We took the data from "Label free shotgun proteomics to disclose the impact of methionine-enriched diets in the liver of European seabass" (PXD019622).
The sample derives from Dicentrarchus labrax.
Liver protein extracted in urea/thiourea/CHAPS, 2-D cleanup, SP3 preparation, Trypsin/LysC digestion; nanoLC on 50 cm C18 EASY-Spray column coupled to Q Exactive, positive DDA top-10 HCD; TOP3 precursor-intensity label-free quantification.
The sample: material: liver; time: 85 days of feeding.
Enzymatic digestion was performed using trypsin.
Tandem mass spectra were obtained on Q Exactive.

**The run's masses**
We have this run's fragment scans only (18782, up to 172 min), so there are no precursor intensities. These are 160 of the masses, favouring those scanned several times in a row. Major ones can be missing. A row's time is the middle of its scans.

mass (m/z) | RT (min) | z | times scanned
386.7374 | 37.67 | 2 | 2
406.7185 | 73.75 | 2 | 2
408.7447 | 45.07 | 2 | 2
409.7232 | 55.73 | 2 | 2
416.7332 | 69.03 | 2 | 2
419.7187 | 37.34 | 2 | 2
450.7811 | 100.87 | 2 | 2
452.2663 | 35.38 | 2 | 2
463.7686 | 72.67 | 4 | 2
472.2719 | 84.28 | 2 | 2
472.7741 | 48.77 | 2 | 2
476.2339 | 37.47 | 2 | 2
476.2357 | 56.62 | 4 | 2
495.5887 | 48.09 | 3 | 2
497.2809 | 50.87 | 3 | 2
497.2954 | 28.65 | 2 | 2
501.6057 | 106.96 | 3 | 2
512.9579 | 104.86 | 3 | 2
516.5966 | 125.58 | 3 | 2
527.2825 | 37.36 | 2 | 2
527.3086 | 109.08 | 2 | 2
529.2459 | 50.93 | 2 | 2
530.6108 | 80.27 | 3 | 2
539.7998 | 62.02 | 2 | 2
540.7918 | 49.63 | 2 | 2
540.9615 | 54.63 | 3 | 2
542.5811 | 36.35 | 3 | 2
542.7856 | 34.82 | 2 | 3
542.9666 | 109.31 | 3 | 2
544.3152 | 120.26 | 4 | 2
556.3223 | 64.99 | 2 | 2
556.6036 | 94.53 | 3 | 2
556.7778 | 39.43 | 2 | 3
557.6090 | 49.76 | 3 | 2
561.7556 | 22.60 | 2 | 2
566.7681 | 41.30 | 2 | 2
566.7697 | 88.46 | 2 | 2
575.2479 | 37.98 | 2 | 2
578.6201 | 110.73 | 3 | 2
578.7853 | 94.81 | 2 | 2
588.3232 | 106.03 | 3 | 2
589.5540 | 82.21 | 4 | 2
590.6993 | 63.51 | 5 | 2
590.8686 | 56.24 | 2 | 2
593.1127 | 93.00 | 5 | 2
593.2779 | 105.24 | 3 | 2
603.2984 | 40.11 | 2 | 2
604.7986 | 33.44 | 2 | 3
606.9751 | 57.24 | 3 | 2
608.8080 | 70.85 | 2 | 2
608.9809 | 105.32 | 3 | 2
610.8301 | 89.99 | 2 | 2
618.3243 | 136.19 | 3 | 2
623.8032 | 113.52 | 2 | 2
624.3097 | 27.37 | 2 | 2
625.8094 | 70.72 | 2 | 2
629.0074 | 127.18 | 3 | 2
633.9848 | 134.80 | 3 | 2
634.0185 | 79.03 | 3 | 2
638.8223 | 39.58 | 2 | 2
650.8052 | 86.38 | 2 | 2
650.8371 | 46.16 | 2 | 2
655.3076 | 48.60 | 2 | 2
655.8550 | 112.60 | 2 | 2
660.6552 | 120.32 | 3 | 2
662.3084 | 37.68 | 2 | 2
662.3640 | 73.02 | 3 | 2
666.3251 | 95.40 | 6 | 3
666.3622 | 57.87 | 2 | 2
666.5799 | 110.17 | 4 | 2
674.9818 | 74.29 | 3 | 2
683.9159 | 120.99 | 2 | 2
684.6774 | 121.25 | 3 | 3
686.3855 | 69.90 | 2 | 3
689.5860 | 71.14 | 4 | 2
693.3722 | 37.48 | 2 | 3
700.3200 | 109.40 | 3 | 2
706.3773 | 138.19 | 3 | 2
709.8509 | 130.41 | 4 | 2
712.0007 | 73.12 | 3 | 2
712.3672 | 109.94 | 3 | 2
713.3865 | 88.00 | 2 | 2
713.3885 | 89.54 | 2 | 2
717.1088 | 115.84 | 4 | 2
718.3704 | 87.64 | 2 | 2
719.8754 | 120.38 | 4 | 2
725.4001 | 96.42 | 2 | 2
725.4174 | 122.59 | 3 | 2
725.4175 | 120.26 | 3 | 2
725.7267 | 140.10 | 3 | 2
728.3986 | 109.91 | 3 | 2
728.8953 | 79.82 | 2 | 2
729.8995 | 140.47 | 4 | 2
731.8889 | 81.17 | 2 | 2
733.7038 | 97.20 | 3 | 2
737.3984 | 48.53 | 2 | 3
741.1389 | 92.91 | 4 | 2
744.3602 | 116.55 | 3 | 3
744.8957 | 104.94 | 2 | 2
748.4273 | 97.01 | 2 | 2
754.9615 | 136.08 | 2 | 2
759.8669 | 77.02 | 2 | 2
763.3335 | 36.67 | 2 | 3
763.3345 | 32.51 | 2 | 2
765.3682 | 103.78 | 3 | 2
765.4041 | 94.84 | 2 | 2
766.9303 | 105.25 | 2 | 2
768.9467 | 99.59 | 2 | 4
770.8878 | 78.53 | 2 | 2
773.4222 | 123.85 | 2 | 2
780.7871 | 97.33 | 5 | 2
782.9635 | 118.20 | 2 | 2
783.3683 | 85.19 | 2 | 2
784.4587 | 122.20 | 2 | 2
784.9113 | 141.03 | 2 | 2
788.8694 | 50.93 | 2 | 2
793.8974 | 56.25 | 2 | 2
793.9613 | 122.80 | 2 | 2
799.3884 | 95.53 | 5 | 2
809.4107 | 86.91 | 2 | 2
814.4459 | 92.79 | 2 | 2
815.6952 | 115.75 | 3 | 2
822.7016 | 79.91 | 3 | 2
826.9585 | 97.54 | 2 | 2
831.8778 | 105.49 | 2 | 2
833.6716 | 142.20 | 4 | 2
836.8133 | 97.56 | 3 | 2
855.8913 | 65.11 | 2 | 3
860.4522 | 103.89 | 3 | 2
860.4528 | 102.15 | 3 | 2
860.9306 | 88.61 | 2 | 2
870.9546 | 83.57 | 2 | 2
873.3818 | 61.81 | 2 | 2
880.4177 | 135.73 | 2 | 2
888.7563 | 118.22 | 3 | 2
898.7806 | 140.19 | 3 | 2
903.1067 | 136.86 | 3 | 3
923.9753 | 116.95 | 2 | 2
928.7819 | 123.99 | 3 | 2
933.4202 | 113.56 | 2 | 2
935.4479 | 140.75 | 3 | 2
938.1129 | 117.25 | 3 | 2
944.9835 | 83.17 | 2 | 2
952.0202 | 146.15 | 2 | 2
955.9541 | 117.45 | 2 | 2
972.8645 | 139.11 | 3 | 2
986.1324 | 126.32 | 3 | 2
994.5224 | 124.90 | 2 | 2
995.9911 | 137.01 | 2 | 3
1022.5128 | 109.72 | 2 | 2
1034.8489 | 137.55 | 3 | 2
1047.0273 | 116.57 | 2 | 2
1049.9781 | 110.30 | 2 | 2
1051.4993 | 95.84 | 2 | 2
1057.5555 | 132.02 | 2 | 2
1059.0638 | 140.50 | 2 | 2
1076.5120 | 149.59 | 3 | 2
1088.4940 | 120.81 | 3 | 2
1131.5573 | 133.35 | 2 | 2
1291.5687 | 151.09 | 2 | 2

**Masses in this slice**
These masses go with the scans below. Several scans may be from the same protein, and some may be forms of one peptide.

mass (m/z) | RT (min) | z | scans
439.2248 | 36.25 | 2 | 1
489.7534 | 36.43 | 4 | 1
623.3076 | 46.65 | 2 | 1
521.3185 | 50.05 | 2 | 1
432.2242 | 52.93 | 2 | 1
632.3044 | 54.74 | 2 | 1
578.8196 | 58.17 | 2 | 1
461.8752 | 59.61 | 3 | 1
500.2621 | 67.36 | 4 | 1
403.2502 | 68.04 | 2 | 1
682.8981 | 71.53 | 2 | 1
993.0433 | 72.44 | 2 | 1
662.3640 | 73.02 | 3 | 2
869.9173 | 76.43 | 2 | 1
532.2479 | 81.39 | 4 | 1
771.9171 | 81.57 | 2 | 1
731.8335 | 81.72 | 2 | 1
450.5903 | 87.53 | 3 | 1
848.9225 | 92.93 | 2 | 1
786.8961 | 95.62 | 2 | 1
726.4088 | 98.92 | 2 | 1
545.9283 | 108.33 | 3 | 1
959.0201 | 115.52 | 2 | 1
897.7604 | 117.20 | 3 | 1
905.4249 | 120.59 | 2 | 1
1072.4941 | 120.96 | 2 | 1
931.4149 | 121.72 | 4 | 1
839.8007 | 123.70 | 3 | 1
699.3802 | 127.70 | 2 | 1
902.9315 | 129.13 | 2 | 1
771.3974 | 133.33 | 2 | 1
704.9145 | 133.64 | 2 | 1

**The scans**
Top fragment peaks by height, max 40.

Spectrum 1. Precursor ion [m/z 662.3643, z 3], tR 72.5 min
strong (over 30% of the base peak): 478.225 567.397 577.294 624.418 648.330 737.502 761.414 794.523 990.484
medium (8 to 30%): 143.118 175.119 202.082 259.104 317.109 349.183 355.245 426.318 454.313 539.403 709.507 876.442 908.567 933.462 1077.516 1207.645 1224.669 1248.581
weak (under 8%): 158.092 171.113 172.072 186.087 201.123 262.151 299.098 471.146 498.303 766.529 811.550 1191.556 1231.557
Best match: RVVVIGIGNSGGDIAVESSR
Estimated probability: 0.99
Source protein: Flavin-containing monooxygenase (LOC127350568, A0A8C4DID8)
Ions assigned: 175.119 (y1), 262.151 (y2), 349.183 (y3), 478.225 (y4), 577.294 (y5), 648.330 (y6), 761.414 (y7), 876.442 (y8), 933.462 (y9), 990.484 (y10), 1077.516 (y11), 1191.556 (y12), 1248.581 (y13), 355.245 (b3), 454.313 (b4), 567.397 (b5), 624.418 (b6), 737.502 (b7), 794.523 (b8), 908.567 (b9), 498.303 (b10 2+), 1224.669 (b13), 158.092 (y1-NH3), 1231.557 (y13-NH3), 1207.645 (b13-NH3), 426.318 (a4), 539.403 (a5), 709.507 (a7), 766.529 (a8), 143.118 (internal IG-CO), 171.113 (internal IG), 172.072 (internal GN), 202.082 (internal NS), 259.104 (internal GNS), 317.109 (internal SGGD)

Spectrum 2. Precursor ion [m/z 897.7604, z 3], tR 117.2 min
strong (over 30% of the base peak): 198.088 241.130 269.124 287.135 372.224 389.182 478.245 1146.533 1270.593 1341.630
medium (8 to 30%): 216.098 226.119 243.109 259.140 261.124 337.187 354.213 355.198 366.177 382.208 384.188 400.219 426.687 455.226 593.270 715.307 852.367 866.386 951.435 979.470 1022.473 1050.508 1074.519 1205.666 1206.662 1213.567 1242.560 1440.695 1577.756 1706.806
Best match: GGTAIPQSAAMEHVAGYALC[+57.0215]LDMTAR
Estimated probability: 0.99
Source protein: Oxaloacetate tautomerase FAHD1, mitochondrial (fahd1, A0A8P4G4N3)
Ions assigned: 478.245 (y4), 593.270 (y5), 866.386 (y7), 979.470 (y8), 1050.508 (y9), 1213.567 (y10), 1270.593 (y11), 1341.630 (y12), 1440.695 (y13), 1577.756 (y14), 1706.806 (y15), 1146.533 (y21 2+), 216.098 (b3), 287.135 (b4), 400.219 (b5), 198.088 (b3-H2O), 269.124 (b4-H2O), 382.208 (b5-H2O), 259.140 (a4), 372.224 (a5), 226.119 (internal PQ), 366.177 (internal EHV), 384.188 (internal PQSA), 455.226 (internal PQSAA)

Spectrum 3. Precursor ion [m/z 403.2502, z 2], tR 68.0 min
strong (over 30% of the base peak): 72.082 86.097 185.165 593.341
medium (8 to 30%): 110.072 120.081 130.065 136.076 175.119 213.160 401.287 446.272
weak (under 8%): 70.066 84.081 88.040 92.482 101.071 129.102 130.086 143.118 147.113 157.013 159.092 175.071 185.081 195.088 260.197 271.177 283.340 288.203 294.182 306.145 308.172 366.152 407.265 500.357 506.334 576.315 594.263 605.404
Best match: LVFGTLR
Estimated probability: 0.90
Source protein: Purine nucleoside phosphorylase (A0A8C4HG48)
Ions assigned: 175.119 (y1), 288.203 (y2), 446.272 (y4), 593.341 (y5), 213.160 (b2), 271.177 (y2-NH3), 576.315 (y5-NH3), 185.165 (a2), 306.145 (internal FGT), 72.082 (Imm-V), 86.097 (Imm-L/I), 120.081 (Imm-F)

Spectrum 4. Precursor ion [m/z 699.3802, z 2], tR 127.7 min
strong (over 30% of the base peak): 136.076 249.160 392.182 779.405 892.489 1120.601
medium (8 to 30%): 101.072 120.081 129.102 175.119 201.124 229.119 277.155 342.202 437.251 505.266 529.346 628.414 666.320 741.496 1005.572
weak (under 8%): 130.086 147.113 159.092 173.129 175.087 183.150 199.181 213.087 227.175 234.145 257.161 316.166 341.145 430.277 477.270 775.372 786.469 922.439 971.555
Best match: not identified

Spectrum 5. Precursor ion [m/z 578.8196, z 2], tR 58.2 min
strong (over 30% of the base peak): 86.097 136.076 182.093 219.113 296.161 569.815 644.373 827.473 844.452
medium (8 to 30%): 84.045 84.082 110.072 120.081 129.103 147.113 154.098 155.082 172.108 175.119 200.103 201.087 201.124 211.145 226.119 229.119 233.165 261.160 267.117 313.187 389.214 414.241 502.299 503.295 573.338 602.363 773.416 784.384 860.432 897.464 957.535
Best match: QALAEAALVDR
Estimated probability: 0.99
Source protein: Kynurenine--oxoglutarate transaminase 3 (A0A8C4DEV6)
Ions assigned: 175.119 (y1), 389.214 (y3), 502.299 (y4), 573.338 (y5), 644.373 (y6), 773.416 (y7), 844.452 (y8), 957.535 (y9), 200.103 (b2), 313.187 (b3), 182.093 (b2-H2O), 296.161 (b3-NH3), 172.108 (a2), 569.815 (precursor-H2O 2+), 201.087 (internal AE), 84.045 (Imm-E-H2O), 86.097 (Imm-L/I)

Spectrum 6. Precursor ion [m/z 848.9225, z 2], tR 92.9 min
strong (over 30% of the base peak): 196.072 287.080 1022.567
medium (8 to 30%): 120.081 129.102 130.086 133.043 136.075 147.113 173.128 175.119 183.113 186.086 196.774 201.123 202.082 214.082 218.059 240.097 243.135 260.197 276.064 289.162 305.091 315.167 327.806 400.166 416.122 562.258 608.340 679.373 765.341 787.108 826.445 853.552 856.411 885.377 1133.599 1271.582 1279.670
Best match: GC[+57.0215]SIEQPVFAANYIK
Estimated probability: 0.99
Source protein: WBP2 N-terminal like (wbp2nl, A0A8P4K9Q4)
Ions assigned: 147.113 (y1), 260.197 (y2), 608.340 (y5), 679.373 (y6), 826.445 (y7), 1022.567 (y9), 1279.670 (y11), 218.059 (b2), 305.091 (b3), 129.102 (y1-H2O), 130.086 (y1-NH3), 1133.599 (y10-NH3), 287.080 (b3-H2O), 400.166 (b4-H2O), 173.128 (internal SI-CO), 183.113 (internal SI-H2O), 186.086 (internal AN), 201.123 (internal SI), 243.135 (internal IE), 120.081 (Imm-F), 133.043 (Imm-C(cam)), 136.075 (Imm-Y)

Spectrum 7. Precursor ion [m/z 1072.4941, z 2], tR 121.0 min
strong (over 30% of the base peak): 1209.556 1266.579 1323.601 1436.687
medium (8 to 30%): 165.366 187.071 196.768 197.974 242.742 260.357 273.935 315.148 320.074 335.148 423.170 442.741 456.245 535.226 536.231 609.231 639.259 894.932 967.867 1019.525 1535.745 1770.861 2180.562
Best match: EGVYC[+57.0215]VLGGPSFETIAEC[+57.0215]R
Estimated probability: 0.90
Source protein: Purine nucleoside phosphorylase (A0A8C4HG48)
Ions assigned: 335.148 (y2), 535.226 (y4), 1209.556 (y10), 1323.601 (y12), 1436.687 (y13), 1535.745 (y14), 187.071 (b2), 609.231 (b5), 1266.579 (b12), 423.170 (internal VYC[+57.0215])

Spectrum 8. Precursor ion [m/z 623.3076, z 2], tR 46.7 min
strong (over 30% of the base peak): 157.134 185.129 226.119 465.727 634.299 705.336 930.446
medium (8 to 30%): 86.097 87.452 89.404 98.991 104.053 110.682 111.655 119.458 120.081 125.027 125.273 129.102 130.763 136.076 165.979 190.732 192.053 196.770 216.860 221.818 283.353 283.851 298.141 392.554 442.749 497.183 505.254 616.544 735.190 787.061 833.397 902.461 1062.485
Best match: AIMPQAEMQAR
Estimated probability: 0.99
Source protein: Flavin-containing monooxygenase (LOC127350568, A0A8C4DID8)
Ions assigned: 505.254 (y4), 634.299 (y5), 705.336 (y6), 833.397 (y7), 930.446 (y8), 465.727 (y8 2+), 185.129 (b2), 157.134 (a2), 226.119 (internal PQ), 86.097 (Imm-L/I), 104.053 (Imm-M)

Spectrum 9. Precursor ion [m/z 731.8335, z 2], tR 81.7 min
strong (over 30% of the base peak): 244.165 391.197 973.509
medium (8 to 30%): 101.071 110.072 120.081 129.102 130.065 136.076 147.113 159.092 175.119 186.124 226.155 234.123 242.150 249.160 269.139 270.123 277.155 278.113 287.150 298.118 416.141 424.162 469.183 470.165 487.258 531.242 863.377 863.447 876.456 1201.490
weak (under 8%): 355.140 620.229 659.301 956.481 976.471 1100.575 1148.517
Best match: QWGDIGFQGDDPK
Estimated probability: 0.99
Source protein: ELMO/CED-12 domain containing 2 (A0A8P4KJW7)
Ions assigned: 147.113 (y1), 244.165 (y2), 531.242 (y5), 659.301 (y6), 863.377 (y8), 976.471 (y9), 1148.517 (y11), 129.102 (y1-H2O), 226.155 (y2-H2O), 298.118 (b2-NH3), 355.140 (b3-NH3), 469.183 (b4-H2O), 470.165 (b4-NH3), 1201.490 (b11-H2O), 101.071 (a1), 287.150 (a2), 416.141 (internal QGDD), 120.081 (Imm-F), 159.092 (Imm-W)

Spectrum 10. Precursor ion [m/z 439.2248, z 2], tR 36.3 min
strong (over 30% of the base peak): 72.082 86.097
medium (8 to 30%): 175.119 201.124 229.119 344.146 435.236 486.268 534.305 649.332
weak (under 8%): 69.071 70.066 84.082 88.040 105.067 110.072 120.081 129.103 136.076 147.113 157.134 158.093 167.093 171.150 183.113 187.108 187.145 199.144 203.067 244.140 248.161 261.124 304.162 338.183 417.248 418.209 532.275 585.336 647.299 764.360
Best match: IDDVPYR
Estimated probability: 0.99
Source protein: Glycogen debranching enzyme (agla, A0A8C4DB78)
Ions assigned: 175.119 (y1), 338.183 (y2), 435.236 (y3), 534.305 (y4), 649.332 (y5), 764.360 (y6), 229.119 (b2), 344.146 (b3), 158.093 (y1-NH3), 418.209 (y3-NH3), 201.124 (a2), 261.124 (internal PY), 70.066 (Imm-P), 72.082 (Imm-V), 86.097 (Imm-L/I), 88.040 (Imm-D), 136.076 (Imm-Y)

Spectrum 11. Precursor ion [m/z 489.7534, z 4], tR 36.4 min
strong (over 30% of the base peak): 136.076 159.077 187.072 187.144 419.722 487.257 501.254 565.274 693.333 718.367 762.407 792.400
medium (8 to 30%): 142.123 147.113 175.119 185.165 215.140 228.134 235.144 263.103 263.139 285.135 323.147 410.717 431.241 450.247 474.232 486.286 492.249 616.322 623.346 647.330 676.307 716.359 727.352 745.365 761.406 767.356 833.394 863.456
Best match: RVMVHTNYPLEGQHFK
Estimated probability: 0.99
Source protein: Glycogen debranching enzyme (agla, A0A8C4DB78)
Ions assigned: 147.113 (y1), 431.241 (y3), 616.322 (y5), 745.365 (y6), 486.286 (b4), 623.346 (b5), 419.722 (b7 2+), 501.254 (b8 2+), 727.352 (y6-H2O), 410.717 (b7-H2O 2+), 492.249 (b8-H2O 2+), 323.147 (internal GQH), 136.076 (Imm-Y)

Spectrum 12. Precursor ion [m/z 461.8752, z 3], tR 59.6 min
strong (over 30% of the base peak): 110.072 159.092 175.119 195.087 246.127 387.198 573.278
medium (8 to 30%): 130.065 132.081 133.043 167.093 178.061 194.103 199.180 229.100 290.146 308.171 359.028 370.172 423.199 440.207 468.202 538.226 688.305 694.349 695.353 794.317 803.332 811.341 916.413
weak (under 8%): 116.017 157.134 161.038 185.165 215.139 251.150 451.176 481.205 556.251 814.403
Best match: C[+57.0215]LGHLDDWPDR
Estimated probability: 0.99
Source protein: Glycogen debranching enzyme (agla, A0A8C4DB78)
Ions assigned: 175.119 (y1), 290.146 (y2), 387.198 (y3), 194.103 (y3 2+), 573.278 (y4), 688.305 (y5), 803.332 (y6), 916.413 (y7), 468.202 (b4), 811.341 (b7), 370.172 (y3-NH3), 556.251 (y4-NH3), 133.043 (a1), 246.127 (a2), 440.207 (a4), 167.093 (internal GH-CO), 195.087 (internal GH), 251.150 (internal HL), 308.171 (internal LGH), 423.199 (internal GHLD), 481.205 (internal HLDD), 110.072 (Imm-H), 159.092 (Imm-W)

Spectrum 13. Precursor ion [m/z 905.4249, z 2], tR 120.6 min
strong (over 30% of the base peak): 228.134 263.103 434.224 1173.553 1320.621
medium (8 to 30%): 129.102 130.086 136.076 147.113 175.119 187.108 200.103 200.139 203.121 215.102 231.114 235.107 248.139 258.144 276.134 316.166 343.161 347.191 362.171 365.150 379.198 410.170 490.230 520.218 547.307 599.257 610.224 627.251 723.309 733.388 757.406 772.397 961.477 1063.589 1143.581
Best match: FDVQFPDNNWISAEK
Estimated probability: 0.99
Source protein: DnaJ homolog subfamily A member 2 (dnaja2b, A0A8C4IER4)
Ions assigned: 147.113 (y1), 347.191 (y3), 434.224 (y4), 547.307 (y5), 733.388 (y6), 961.477 (y8), 1173.553 (y10), 1320.621 (y11), 263.103 (b2), 362.171 (b3), 490.230 (b4), 129.102 (y1-H2O), 130.086 (y1-NH3), 258.144 (y2-H2O), 235.107 (a2), 187.108 (internal DV-CO), 200.139 (internal VQ-CO), 215.102 (internal DV), 228.134 (internal VQ), 248.139 (internal QF-CO), 276.134 (internal QF), 343.161 (internal DVQ), 627.251 (internal PDNNW)

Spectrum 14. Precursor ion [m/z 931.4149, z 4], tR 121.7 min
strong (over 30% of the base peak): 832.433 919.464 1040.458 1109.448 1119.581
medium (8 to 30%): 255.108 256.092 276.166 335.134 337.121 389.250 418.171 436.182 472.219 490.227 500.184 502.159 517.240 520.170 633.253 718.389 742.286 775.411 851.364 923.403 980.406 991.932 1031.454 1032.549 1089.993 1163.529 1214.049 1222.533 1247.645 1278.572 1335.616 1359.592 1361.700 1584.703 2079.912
Best match: YGNTVDMDSALETFVPHSSSPQHIEEC[+57.0215]C[+57.0215]GWLR
Estimated probability: 0.90
Source protein: Glycogen debranching enzyme (agla, A0A8C4DB78)
Ions assigned: 851.364 (y6), 980.406 (y7), 1109.448 (y8), 1222.533 (y9), 1359.592 (y10), 1584.703 (y12), 923.403 (y15 2+), 991.932 (y16 2+), 2079.912 (y17), 1040.458 (y17 2+), 1089.993 (y18 2+), 1163.529 (y19 2+), 1214.049 (y20 2+), 1278.572 (y21 2+), 335.134 (b3), 436.182 (b4), 1031.454 (y17-H2O 2+), 418.171 (b4-H2O), 517.240 (b5-H2O), 633.253 (b6-NH3)

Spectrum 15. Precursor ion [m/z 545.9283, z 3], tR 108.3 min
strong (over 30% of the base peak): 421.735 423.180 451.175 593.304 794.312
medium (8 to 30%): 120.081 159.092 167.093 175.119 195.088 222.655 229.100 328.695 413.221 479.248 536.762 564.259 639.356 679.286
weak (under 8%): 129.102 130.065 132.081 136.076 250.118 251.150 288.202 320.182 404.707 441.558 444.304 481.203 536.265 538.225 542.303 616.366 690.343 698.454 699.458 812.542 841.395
Best match: C[+39.9949]LGHLDDWPDRLR
Estimated probability: 0.75
Alternatives: none of these (confidence 0.25)
Source protein: Glycogen debranching enzyme (agla, A0A8C4DB78), if the peptide is right
Ions assigned: 175.119 (y1), 288.202 (y2), 444.304 (y3), 222.655 (y3 2+), 328.695 (y5 2+), 421.735 (y6 2+), 479.248 (y7 2+), 536.762 (y8 2+), 593.304 (y9 2+), 441.558 (y10 3+), 690.343 (y11 2+), 451.175 (b4), 564.259 (b5), 679.286 (b6), 794.312 (b7), 542.303 (y4-NH3), 639.356 (y5-NH3), 320.182 (y5-NH3 2+), 413.221 (y6-NH3 2+), 229.100 (a2), 423.180 (a4), 536.265 (a5), 167.093 (internal GH-CO), 195.088 (internal GH), 251.150 (internal HL), 481.203 (internal HLDD), 159.092 (Imm-W)

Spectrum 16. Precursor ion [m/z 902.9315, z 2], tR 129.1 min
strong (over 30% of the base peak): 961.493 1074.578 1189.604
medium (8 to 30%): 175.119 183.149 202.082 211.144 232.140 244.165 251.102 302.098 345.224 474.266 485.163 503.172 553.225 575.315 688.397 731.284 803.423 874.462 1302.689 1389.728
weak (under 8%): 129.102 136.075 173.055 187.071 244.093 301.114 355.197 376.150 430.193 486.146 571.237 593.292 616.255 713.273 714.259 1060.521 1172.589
Best match: DGENSLDISADLTELGR
Estimated probability: 0.99
Source protein: Zgc:136858 (A0A8P4K9H6)
Ions assigned: 175.119 (y1), 232.140 (y2), 345.224 (y3), 474.266 (y4), 575.315 (y5), 688.397 (y6), 803.423 (y7), 874.462 (y8), 961.493 (y9), 1074.578 (y10), 1189.604 (y11), 1302.689 (y12), 1389.728 (y13), 173.055 (b2), 302.098 (b3), 503.172 (b5), 616.255 (b6), 731.284 (b7), 485.163 (b5-H2O), 486.146 (b5-NH3), 713.273 (b7-H2O), 714.259 (b7-NH3), 187.071 (internal GE), 202.082 (internal NS), 244.093 (internal EN), 301.114 (internal GEN), 430.193 (internal NSLD)

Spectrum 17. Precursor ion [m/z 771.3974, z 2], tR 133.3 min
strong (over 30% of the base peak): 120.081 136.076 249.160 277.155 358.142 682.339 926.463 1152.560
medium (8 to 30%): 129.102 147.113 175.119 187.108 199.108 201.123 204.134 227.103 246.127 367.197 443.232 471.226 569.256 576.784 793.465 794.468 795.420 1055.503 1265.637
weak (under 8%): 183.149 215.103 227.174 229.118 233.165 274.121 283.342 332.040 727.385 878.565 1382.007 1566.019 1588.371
Best match: YLLPEMIISDYGK
Estimated probability: 0.99
Source protein: protein-serine/threonine phosphatase (ctdsplb, A0A8P4G119)
Ions assigned: 147.113 (y1), 204.134 (y2), 367.197 (y3), 569.256 (y5), 682.339 (y6), 795.420 (y7), 926.463 (y8), 1055.503 (y9), 1152.560 (y10), 576.784 (y10 2+), 1265.637 (y11), 277.155 (b2), 129.102 (y1-H2O), 187.108 (y2-NH3), 249.160 (a2), 199.108 (internal PE-CO), 201.123 (internal IS), 227.103 (internal PE), 227.174 (internal LL), 358.142 (internal PEM), 471.226 (internal LPEM), 136.076 (Imm-Y)

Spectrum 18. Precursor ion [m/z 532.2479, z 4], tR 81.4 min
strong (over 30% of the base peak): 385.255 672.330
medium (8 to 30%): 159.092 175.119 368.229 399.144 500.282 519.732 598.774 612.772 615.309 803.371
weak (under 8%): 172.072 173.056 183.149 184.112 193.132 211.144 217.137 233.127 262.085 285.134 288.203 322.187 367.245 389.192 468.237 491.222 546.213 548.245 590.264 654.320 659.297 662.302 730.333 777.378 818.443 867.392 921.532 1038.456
Best match: TC[+57.0215]HFLAHNGWVMGDDPLR
Estimated probability: 0.99
Source protein: Glycogen debranching enzyme (agla, A0A8C4DB78)
Ions assigned: 175.119 (y1), 288.203 (y2), 385.255 (y3), 193.132 (y3 2+), 500.282 (y4), 615.309 (y5), 672.330 (y6), 803.371 (y7), 262.085 (b2), 399.144 (b3), 546.213 (b4), 659.297 (b5), 730.333 (b6), 867.392 (b7), 491.222 (b8 2+), 1038.456 (b9), 519.732 (b9 2+), 612.772 (b10 2+), 662.302 (b11 2+), 367.245 (y3-H2O), 368.229 (y3-NH3), 654.320 (y6-H2O), 172.072 (internal NG), 173.056 (internal GD), 183.149 (internal PL-CO), 211.144 (internal PL), 285.134 (internal HF), 322.187 (internal LAH), 159.092 (Imm-W)

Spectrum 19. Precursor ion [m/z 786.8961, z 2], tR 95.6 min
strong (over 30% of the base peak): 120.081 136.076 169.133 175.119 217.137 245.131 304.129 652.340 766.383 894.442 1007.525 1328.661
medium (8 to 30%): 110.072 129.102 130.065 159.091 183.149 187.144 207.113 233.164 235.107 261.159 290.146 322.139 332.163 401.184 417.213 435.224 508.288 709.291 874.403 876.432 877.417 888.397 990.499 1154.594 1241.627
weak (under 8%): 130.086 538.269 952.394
Best match: LMSSFIQNGSSFVR
Estimated probability: 0.99
Source protein: Glycogen debranching enzyme (agla, A0A8C4DB78)
Ions assigned: 175.119 (y1), 508.288 (y4), 652.340 (y6), 766.383 (y7), 894.442 (y8), 1007.525 (y9), 1154.594 (y10), 1241.627 (y11), 1328.661 (y12), 245.131 (b2), 332.163 (b3), 876.432 (y8-H2O), 877.417 (y8-NH3), 990.499 (y9-NH3), 401.184 (b4-H2O), 217.137 (a2), 207.113 (internal SF-CO), 233.164 (internal FI-CO), 235.107 (internal SF), 261.159 (internal FI), 304.129 (internal SSF-H2O), 322.139 (internal SSF), 435.224 (internal SSFI), 120.081 (Imm-F)

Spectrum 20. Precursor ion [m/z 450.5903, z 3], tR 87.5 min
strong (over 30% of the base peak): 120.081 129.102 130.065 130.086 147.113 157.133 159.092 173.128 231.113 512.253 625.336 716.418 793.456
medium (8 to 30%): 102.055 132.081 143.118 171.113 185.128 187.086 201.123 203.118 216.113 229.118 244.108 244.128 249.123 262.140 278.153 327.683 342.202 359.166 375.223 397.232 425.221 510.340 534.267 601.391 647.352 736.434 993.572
Best match: LGWSIGPEHLIK
Estimated probability: 0.99
Source protein: Kynurenine--oxoglutarate transaminase 3 (A0A8C4DEV6)
Ions assigned: 147.113 (y1), 510.340 (y4), 736.434 (y6), 793.456 (y7), 397.232 (y7 2+), 993.572 (y9), 171.113 (b2), 129.102 (y1-H2O), 130.086 (y1-NH3), 143.118 (a2), 102.055 (Imm-E), 159.092 (Imm-W)

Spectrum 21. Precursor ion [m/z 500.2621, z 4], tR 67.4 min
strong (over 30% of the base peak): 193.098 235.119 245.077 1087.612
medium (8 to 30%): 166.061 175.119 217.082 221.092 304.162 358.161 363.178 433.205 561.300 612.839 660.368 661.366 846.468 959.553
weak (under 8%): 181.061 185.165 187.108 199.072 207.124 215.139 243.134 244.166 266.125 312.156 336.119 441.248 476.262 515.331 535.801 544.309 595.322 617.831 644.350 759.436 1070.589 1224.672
Best match: GYDELVPHQISVVKEER
Estimated probability: 0.99
Source protein: Glycogen debranching enzyme (agla, A0A8C4DB78)
Ions assigned: 175.119 (y1), 304.162 (y2), 433.205 (y3), 561.300 (y4), 660.368 (y5), 759.436 (y6), 846.468 (y7), 959.553 (y8), 1087.612 (y9), 544.309 (y9 2+), 1224.672 (y10), 612.839 (y10 2+), 661.366 (y11 2+), 441.248 (y11 3+), 221.092 (b2), 336.119 (b3), 1070.589 (y9-NH3), 535.801 (y9-NH3 2+), 193.098 (a2), 187.108 (internal SV), 207.124 (internal PH-CO), 215.139 (internal EL-CO), 217.082 (internal DE-CO), 235.119 (internal PH), 243.134 (internal EL), 245.077 (internal DE), 266.125 (internal HQ), 358.161 (internal DEL), 363.178 (internal PHQ), 476.262 (internal PHQI)

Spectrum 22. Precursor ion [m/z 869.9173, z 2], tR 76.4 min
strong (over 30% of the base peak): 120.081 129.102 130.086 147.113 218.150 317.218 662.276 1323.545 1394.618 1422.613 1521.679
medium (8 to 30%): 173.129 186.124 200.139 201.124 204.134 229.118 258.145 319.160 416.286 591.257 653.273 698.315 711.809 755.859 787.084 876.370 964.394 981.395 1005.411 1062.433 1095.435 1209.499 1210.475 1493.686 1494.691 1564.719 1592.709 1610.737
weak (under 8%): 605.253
Best match: IDMNMRDEGFNVVAK
Estimated probability: 0.99
Source protein: Glycogen debranching enzyme (agla, A0A8C4DB78)
Ions assigned: 147.113 (y1), 218.150 (y2), 317.218 (y3), 416.286 (y4), 755.859 (y13 2+), 229.118 (b2), 876.370 (b7), 1005.411 (b8), 1062.433 (b9), 1209.499 (b10), 1323.545 (b11), 662.276 (b11 2+), 1422.613 (b12), 711.809 (b12 2+), 1521.679 (b13), 1592.709 (b14), 129.102 (y1-H2O), 130.086 (y1-NH3), 200.139 (y2-H2O), 1493.686 (y13-NH3), 653.273 (b11-H2O 2+), 201.124 (a2), 1394.618 (a12), 1564.719 (a14), 120.081 (Imm-F), 1494.691 (y13-NH3 13C)

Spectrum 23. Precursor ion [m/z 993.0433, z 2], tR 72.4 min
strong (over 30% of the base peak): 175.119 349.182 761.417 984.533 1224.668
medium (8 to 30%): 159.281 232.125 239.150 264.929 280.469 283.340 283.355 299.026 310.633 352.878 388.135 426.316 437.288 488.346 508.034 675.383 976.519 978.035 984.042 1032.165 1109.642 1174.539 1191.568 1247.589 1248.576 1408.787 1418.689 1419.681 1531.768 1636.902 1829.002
The same neutral mass as scan 1, in a different charge state and at about the same time. Recurring here: scan 1's b13, y1, y3, y7, y12 and y13.
Best match: RVVVIGIGNSGGDIAVESSR
Estimated probability: 0.99
Source protein: Flavin-containing monooxygenase (LOC127350568, A0A8C4DID8)
Ions assigned: 175.119 (y1), 349.182 (y3), 761.417 (y7), 1191.568 (y12), 1248.576 (y13), 1418.689 (y15), 1531.768 (y16), 1109.642 (b12), 1224.668 (b13), 1408.787 (b15), 1636.902 (b17), 1174.539 (y12-NH3), 239.150 (b2-NH3), 437.288 (b4-NH3), 984.042 (precursor-H2O 2+), 984.533 (precursor-NH3 2+), 1419.681 (y15 13C)

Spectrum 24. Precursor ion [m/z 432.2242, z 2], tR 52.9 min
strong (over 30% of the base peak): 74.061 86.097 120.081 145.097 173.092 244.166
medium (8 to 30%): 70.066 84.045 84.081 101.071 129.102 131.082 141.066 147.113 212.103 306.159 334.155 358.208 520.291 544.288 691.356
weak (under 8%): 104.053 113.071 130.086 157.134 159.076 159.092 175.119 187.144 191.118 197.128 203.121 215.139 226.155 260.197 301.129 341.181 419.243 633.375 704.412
Best match: TAFWNPK
Estimated probability: 0.99
Source protein: Glycogen debranching enzyme (agla, A0A8C4DB78)
Ions assigned: 147.113 (y1), 244.166 (y2), 358.208 (y3), 544.288 (y4), 691.356 (y5), 173.092 (b2), 129.102 (y1-H2O), 130.086 (y1-NH3), 226.155 (y2-H2O), 341.181 (y3-NH3), 74.061 (a1), 145.097 (a2), 212.103 (internal NP), 301.129 (internal WN), 306.159 (internal FW-CO), 334.155 (internal FW), 70.066 (Imm-P), 84.081 (Imm-K-NH3), 120.081 (Imm-F), 159.092 (Imm-W)

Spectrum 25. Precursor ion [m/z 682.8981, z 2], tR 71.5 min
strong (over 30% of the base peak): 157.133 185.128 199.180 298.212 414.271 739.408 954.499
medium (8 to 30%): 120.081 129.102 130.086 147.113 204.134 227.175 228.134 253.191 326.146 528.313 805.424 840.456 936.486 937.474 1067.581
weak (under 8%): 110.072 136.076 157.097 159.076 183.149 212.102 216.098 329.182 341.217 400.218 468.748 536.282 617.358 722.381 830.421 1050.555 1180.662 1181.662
Best match: AIIINTPNNPIGK
Estimated probability: 0.99
Source protein: Kynurenine--oxoglutarate transaminase 3 (A0A8C4DEV6)
Ions assigned: 147.113 (y1), 204.134 (y2), 414.271 (y4), 528.313 (y5), 739.408 (y7), 840.456 (y8), 954.499 (y9), 1067.581 (y10), 1180.662 (y11), 185.128 (b2), 298.212 (b3), 129.102 (y1-H2O), 130.086 (y1-NH3), 722.381 (y7-NH3), 936.486 (y9-H2O), 937.474 (y9-NH3), 468.748 (y9-H2O 2+), 1050.555 (y10-NH3), 157.133 (a2), 199.180 (internal II-CO), 212.102 (internal PN), 216.098 (internal NT), 227.175 (internal II), 228.134 (internal IN), 326.146 (internal PNN), 329.182 (internal INT), 341.217 (internal IIN), 536.282 (internal PNNPI), 1181.662 (y11 13C)

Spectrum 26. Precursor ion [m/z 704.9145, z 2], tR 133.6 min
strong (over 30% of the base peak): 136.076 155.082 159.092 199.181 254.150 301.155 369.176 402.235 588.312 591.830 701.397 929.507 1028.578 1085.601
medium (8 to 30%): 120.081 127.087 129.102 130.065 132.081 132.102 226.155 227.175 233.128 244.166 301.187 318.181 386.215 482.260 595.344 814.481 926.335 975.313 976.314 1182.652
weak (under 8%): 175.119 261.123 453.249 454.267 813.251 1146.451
Best match: LLPGVDILWTGPK
Estimated probability: 0.99
Source protein: protein O-GlcNAcase (ogal, A0A8C4NZR4)
Ions assigned: 244.166 (y2), 301.187 (y3), 402.235 (y4), 588.312 (y5), 701.397 (y6), 814.481 (y7), 929.507 (y8), 1028.578 (y9), 1085.601 (y10), 1182.652 (y11), 591.830 (y11 2+), 227.175 (b2), 595.344 (b6), 129.102 (y1-H2O), 226.155 (y2-H2O), 199.181 (a2), 127.087 (internal PG-CO), 155.082 (internal PG), 254.150 (internal PGV), 369.176 (internal PGVD), 482.260 (internal PGVDI), 159.092 (Imm-W)

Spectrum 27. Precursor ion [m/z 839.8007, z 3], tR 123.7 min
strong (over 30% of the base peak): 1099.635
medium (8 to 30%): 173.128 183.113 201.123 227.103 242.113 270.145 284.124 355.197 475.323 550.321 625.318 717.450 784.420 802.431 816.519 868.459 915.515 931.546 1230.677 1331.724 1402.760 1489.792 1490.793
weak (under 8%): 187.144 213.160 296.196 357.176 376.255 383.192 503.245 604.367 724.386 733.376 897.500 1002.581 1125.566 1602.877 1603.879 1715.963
Best match: LSSSTQVVLLSATMPADVLEVTKK
Estimated probability: 0.99
Source protein: RNA helicase (LOC127349463, A0A8C4EDY4)
Ions assigned: 376.255 (y3), 475.323 (y4), 604.367 (y5), 717.450 (y6), 816.519 (y7), 931.546 (y8), 1002.581 (y9), 1099.635 (y10), 550.321 (y10 2+), 1230.677 (y11), 1331.724 (y12), 1402.760 (y13), 1489.792 (y14), 1602.877 (y15), 1715.963 (y16), 201.123 (b2), 802.431 (b8), 915.515 (b9), 183.113 (b2-H2O), 270.145 (b3-H2O), 357.176 (b4-H2O), 784.420 (b8-H2O), 897.500 (b9-H2O), 173.128 (a2), 213.160 (internal VL), 284.124 (internal PAD), 383.192 (internal PADV), 625.318 (internal PADVLE), 1490.793 (y14 13C), 1603.879 (y15 13C)

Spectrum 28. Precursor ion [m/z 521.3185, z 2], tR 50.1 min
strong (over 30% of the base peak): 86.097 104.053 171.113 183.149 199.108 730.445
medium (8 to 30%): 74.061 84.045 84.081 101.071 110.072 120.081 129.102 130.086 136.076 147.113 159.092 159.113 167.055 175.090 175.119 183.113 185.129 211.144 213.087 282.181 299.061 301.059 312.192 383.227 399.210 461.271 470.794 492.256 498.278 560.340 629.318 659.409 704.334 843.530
Best match: TPIAVVSAGVK
Estimated probability: 0.99
Source protein: Zgc:136858 (A0A8P4K9H6)
Ions assigned: 147.113 (y1), 461.271 (y5), 560.340 (y6), 659.409 (y7), 730.445 (y8), 843.530 (y9), 470.794 (y10 2+), 199.108 (b2), 312.192 (b3), 383.227 (b4), 129.102 (y1-H2O), 130.086 (y1-NH3), 74.061 (a1), 171.113 (a2), 183.149 (internal PI-CO), 185.129 (internal IA), 211.144 (internal PI), 282.181 (internal PIA), 84.081 (Imm-K-NH3), 86.097 (Imm-L/I)

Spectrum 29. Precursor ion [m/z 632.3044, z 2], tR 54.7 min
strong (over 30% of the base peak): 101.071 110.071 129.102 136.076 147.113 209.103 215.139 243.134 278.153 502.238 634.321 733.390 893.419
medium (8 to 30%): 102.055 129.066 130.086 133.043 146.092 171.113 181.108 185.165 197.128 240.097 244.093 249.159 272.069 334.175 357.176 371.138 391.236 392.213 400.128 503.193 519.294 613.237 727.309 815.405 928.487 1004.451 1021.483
Best match: LEQC[+57.0215]VDQIMK
Estimated probability: 0.99
Source protein: ELMO/CED-12 domain containing 2 (A0A8P4KJW7)
Ions assigned: 147.113 (y1), 278.153 (y2), 391.236 (y3), 519.294 (y4), 634.321 (y5), 733.390 (y6), 893.419 (y7), 1021.483 (y8), 243.134 (b2), 129.102 (y1-H2O), 130.086 (y1-NH3), 1004.451 (y8-NH3), 502.238 (y8-H2O 2+), 727.309 (b6-H2O), 215.139 (a2), 244.093 (internal DQ), 357.176 (internal DQI), 503.193 (internal QC[+57.0215]VD), 101.071 (Imm-Q), 102.055 (Imm-E), 133.043 (Imm-C(cam))

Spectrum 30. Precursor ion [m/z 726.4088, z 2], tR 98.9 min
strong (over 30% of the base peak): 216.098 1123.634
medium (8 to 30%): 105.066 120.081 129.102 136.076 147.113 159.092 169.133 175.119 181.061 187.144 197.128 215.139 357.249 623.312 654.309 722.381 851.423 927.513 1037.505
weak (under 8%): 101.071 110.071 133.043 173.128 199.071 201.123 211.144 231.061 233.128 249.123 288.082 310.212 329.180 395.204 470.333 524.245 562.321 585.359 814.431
Best match: SQIPVINDDLPLK
Estimated probability: 0.99
Source protein: Flavin-containing monooxygenase (LOC127350568, A0A8C4DID8)
Ions assigned: 147.113 (y1), 357.249 (y3), 470.333 (y4), 585.359 (y5), 814.431 (y7), 927.513 (y8), 1123.634 (y10), 562.321 (y10 2+), 216.098 (b2), 329.180 (b3), 129.102 (y1-H2O), 199.071 (b2-NH3), 169.133 (internal PV-CO), 197.128 (internal PV), 211.144 (internal IP), 231.061 (internal DD), 310.212 (internal IPV), 654.309 (internal PVINDD), 101.071 (Imm-Q)

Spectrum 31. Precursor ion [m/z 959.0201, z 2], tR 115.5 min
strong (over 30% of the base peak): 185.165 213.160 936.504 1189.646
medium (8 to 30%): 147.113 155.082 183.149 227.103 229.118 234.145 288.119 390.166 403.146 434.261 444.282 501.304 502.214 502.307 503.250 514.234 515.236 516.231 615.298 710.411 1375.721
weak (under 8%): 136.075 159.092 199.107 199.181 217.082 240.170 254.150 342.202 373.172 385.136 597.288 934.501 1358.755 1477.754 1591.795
Best match: VLIDTGEPGVPEYISSLK
Estimated probability: 0.90
Source protein: Endoribonuclease LACTB2 (lactb2, A0A8C4IGB7)
Ions assigned: 147.113 (y1), 434.261 (y4), 710.411 (y6), 936.504 (y8), 1189.646 (y11), 1375.721 (y13), 1591.795 (y15), 213.160 (b2), 185.165 (a2), 155.082 (internal PG), 199.107 (internal EP-CO), 217.082 (internal DT), 227.103 (internal EP), 229.118 (internal ID), 254.150 (internal PGV), 288.119 (internal TGE), 342.202 (internal LID), 390.166 (internal PEY), 403.146 (internal DTGE), 503.250 (internal PEYI), 136.075 (Imm-Y)

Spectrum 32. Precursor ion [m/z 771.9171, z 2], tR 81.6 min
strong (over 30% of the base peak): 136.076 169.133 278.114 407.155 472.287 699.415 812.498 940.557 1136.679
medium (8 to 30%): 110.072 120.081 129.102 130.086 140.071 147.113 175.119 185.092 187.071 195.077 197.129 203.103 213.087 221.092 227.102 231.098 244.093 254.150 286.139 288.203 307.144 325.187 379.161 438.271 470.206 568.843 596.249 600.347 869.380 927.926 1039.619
Best match: YGGEPVGALVQPSLR
Estimated probability: 0.99
Source protein: Glycogen debranching enzyme (agla, A0A8C4DB78)
Ions assigned: 175.119 (y1), 288.203 (y2), 472.287 (y4), 600.347 (y5), 699.415 (y6), 812.498 (y7), 940.557 (y9), 1039.619 (y10), 1136.679 (y11), 568.843 (y11 2+), 221.092 (b2), 278.114 (b3), 407.155 (b4), 379.161 (a4), 169.133 (internal PV-CO), 185.092 (internal PS), 187.071 (internal GE), 197.129 (internal PV), 227.102 (internal EP), 244.093 (internal GGE), 254.150 (internal PVG), 325.187 (internal VQP), 438.271 (internal LVQP), 136.076 (Imm-Y)

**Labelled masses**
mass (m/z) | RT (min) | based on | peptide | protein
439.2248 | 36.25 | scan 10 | IDDVPYR | agla
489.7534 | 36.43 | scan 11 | RVMVHTNYPLEGQHFK | agla
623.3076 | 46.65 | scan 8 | AIMPQAEMQAR | Flavin-containing monooxygenase (A0A8C4DID8)
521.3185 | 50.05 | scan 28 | TPIAVVSAGVK | Zgc:136858 (A0A8P4K9H6)
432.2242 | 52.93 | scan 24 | TAFWNPK | agla
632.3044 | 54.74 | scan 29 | LEQC[+57.0215]VDQIMK | ELMO/CED-12 domain containing 2 (A0A8P4KJW7)
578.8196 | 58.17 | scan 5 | QALAEAALVDR | Kynurenine--oxoglutarate transaminase 3 (A0A8C4DEV6)
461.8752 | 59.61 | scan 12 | C[+57.0215]LGHLDDWPDR | agla
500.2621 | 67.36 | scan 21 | GYDELVPHQISVVKEER | agla
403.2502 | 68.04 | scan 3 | LVFGTLR | Purine nucleoside phosphorylase (A0A8C4HG48)
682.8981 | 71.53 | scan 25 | AIIINTPNNPIGK | Kynurenine--oxoglutarate transaminase 3 (A0A8C4DEV6)
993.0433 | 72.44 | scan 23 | RVVVIGIGNSGGDIAVESSR | Flavin-containing monooxygenase (A0A8C4DID8)
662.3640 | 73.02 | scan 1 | RVVVIGIGNSGGDIAVESSR | Flavin-containing monooxygenase (A0A8C4DID8)
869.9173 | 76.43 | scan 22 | IDMNMRDEGFNVVAK | agla
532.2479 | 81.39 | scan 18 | TC[+57.0215]HFLAHNGWVMGDDPLR | agla
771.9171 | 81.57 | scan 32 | YGGEPVGALVQPSLR | agla
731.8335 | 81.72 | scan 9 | QWGDIGFQGDDPK | ELMO/CED-12 domain containing 2 (A0A8P4KJW7)
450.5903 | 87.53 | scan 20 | LGWSIGPEHLIK | Kynurenine--oxoglutarate transaminase 3 (A0A8C4DEV6)
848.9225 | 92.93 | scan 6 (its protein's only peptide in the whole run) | GC[+57.0215]SIEQPVFAANYIK | wbp2nl (rests on one peptide)
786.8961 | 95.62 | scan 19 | LMSSFIQNGSSFVR | agla
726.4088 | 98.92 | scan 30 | SQIPVINDDLPLK | Flavin-containing monooxygenase (A0A8C4DID8)
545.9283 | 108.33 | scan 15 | C[+39.9949]LGHLDDWPDRLR (uncertain) | agla, if the peptide is right
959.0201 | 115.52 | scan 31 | VLIDTGEPGVPEYISSLK | lactb2
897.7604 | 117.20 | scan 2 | GGTAIPQSAAMEHVAGYALC[+57.0215]LDMTAR | fahd1
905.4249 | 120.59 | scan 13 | FDVQFPDNNWISAEK | dnaja2b
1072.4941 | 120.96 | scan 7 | EGVYC[+57.0215]VLGGPSFETIAEC[+57.0215]R | Purine nucleoside phosphorylase (A0A8C4HG48)
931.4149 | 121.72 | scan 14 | YGNTVDMDSALETFVPHSSSPQHIEEC[+57.0215]C[+57.0215]GWLR | agla
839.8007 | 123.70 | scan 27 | LSSSTQVVLLSATMPADVLEVTKK | RNA helicase (A0A8C4EDY4)
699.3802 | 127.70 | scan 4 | unknown | -
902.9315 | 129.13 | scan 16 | DGENSLDISADLTELGR | Zgc:136858 (A0A8P4K9H6)
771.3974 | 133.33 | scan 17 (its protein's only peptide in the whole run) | YLLPEMIISDYGK | ctdsplb (rests on one peptide)
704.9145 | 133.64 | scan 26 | LLPGVDILWTGPK | ogal

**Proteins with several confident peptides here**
- Scans 1, 8, 23 and 30: 3 peptides of Flavin-containing monooxygenase (LOC127350568, A0A8C4DID8). These scans cover residues 187-206, 280-292 and 378-388 of its 553 residues.
- Scans 3 and 7: 2 peptides of Purine nucleoside phosphorylase (A0A8C4HG48). These scans cover residues 72-78 and 214-232 of its 314 residues.
- Scans 5, 20 and 25: 3 peptides of Kynurenine--oxoglutarate transaminase 3 (A0A8C4DEV6). These scans cover residues 49-59, 176-188 and 255-266 of its 422 residues.
- Scans 9 and 29: 2 peptides of ELMO/CED-12 domain containing 2 (A0A8P4KJW7). These scans cover residues 138-147 and 219-231 of its 365 residues.
- Scans 10, 11, 12, 14, 18, 19, 21, 22, 24 and 32: 10 peptides of Glycogen debranching enzyme (agla, A0A8C4DB78). These scans cover residues 55-70, 149-159, 352-383, 460-477, 604-618, 667-683, 757-763, 1033-1046, 1071-1077 and 1232-1246 of its 1538 residues. Scan 15 may belong here too.
- Scans 16 and 28: 2 peptides of Zgc:136858 (A0A8P4K9H6). These scans cover residues 257-284 of its 801 residues.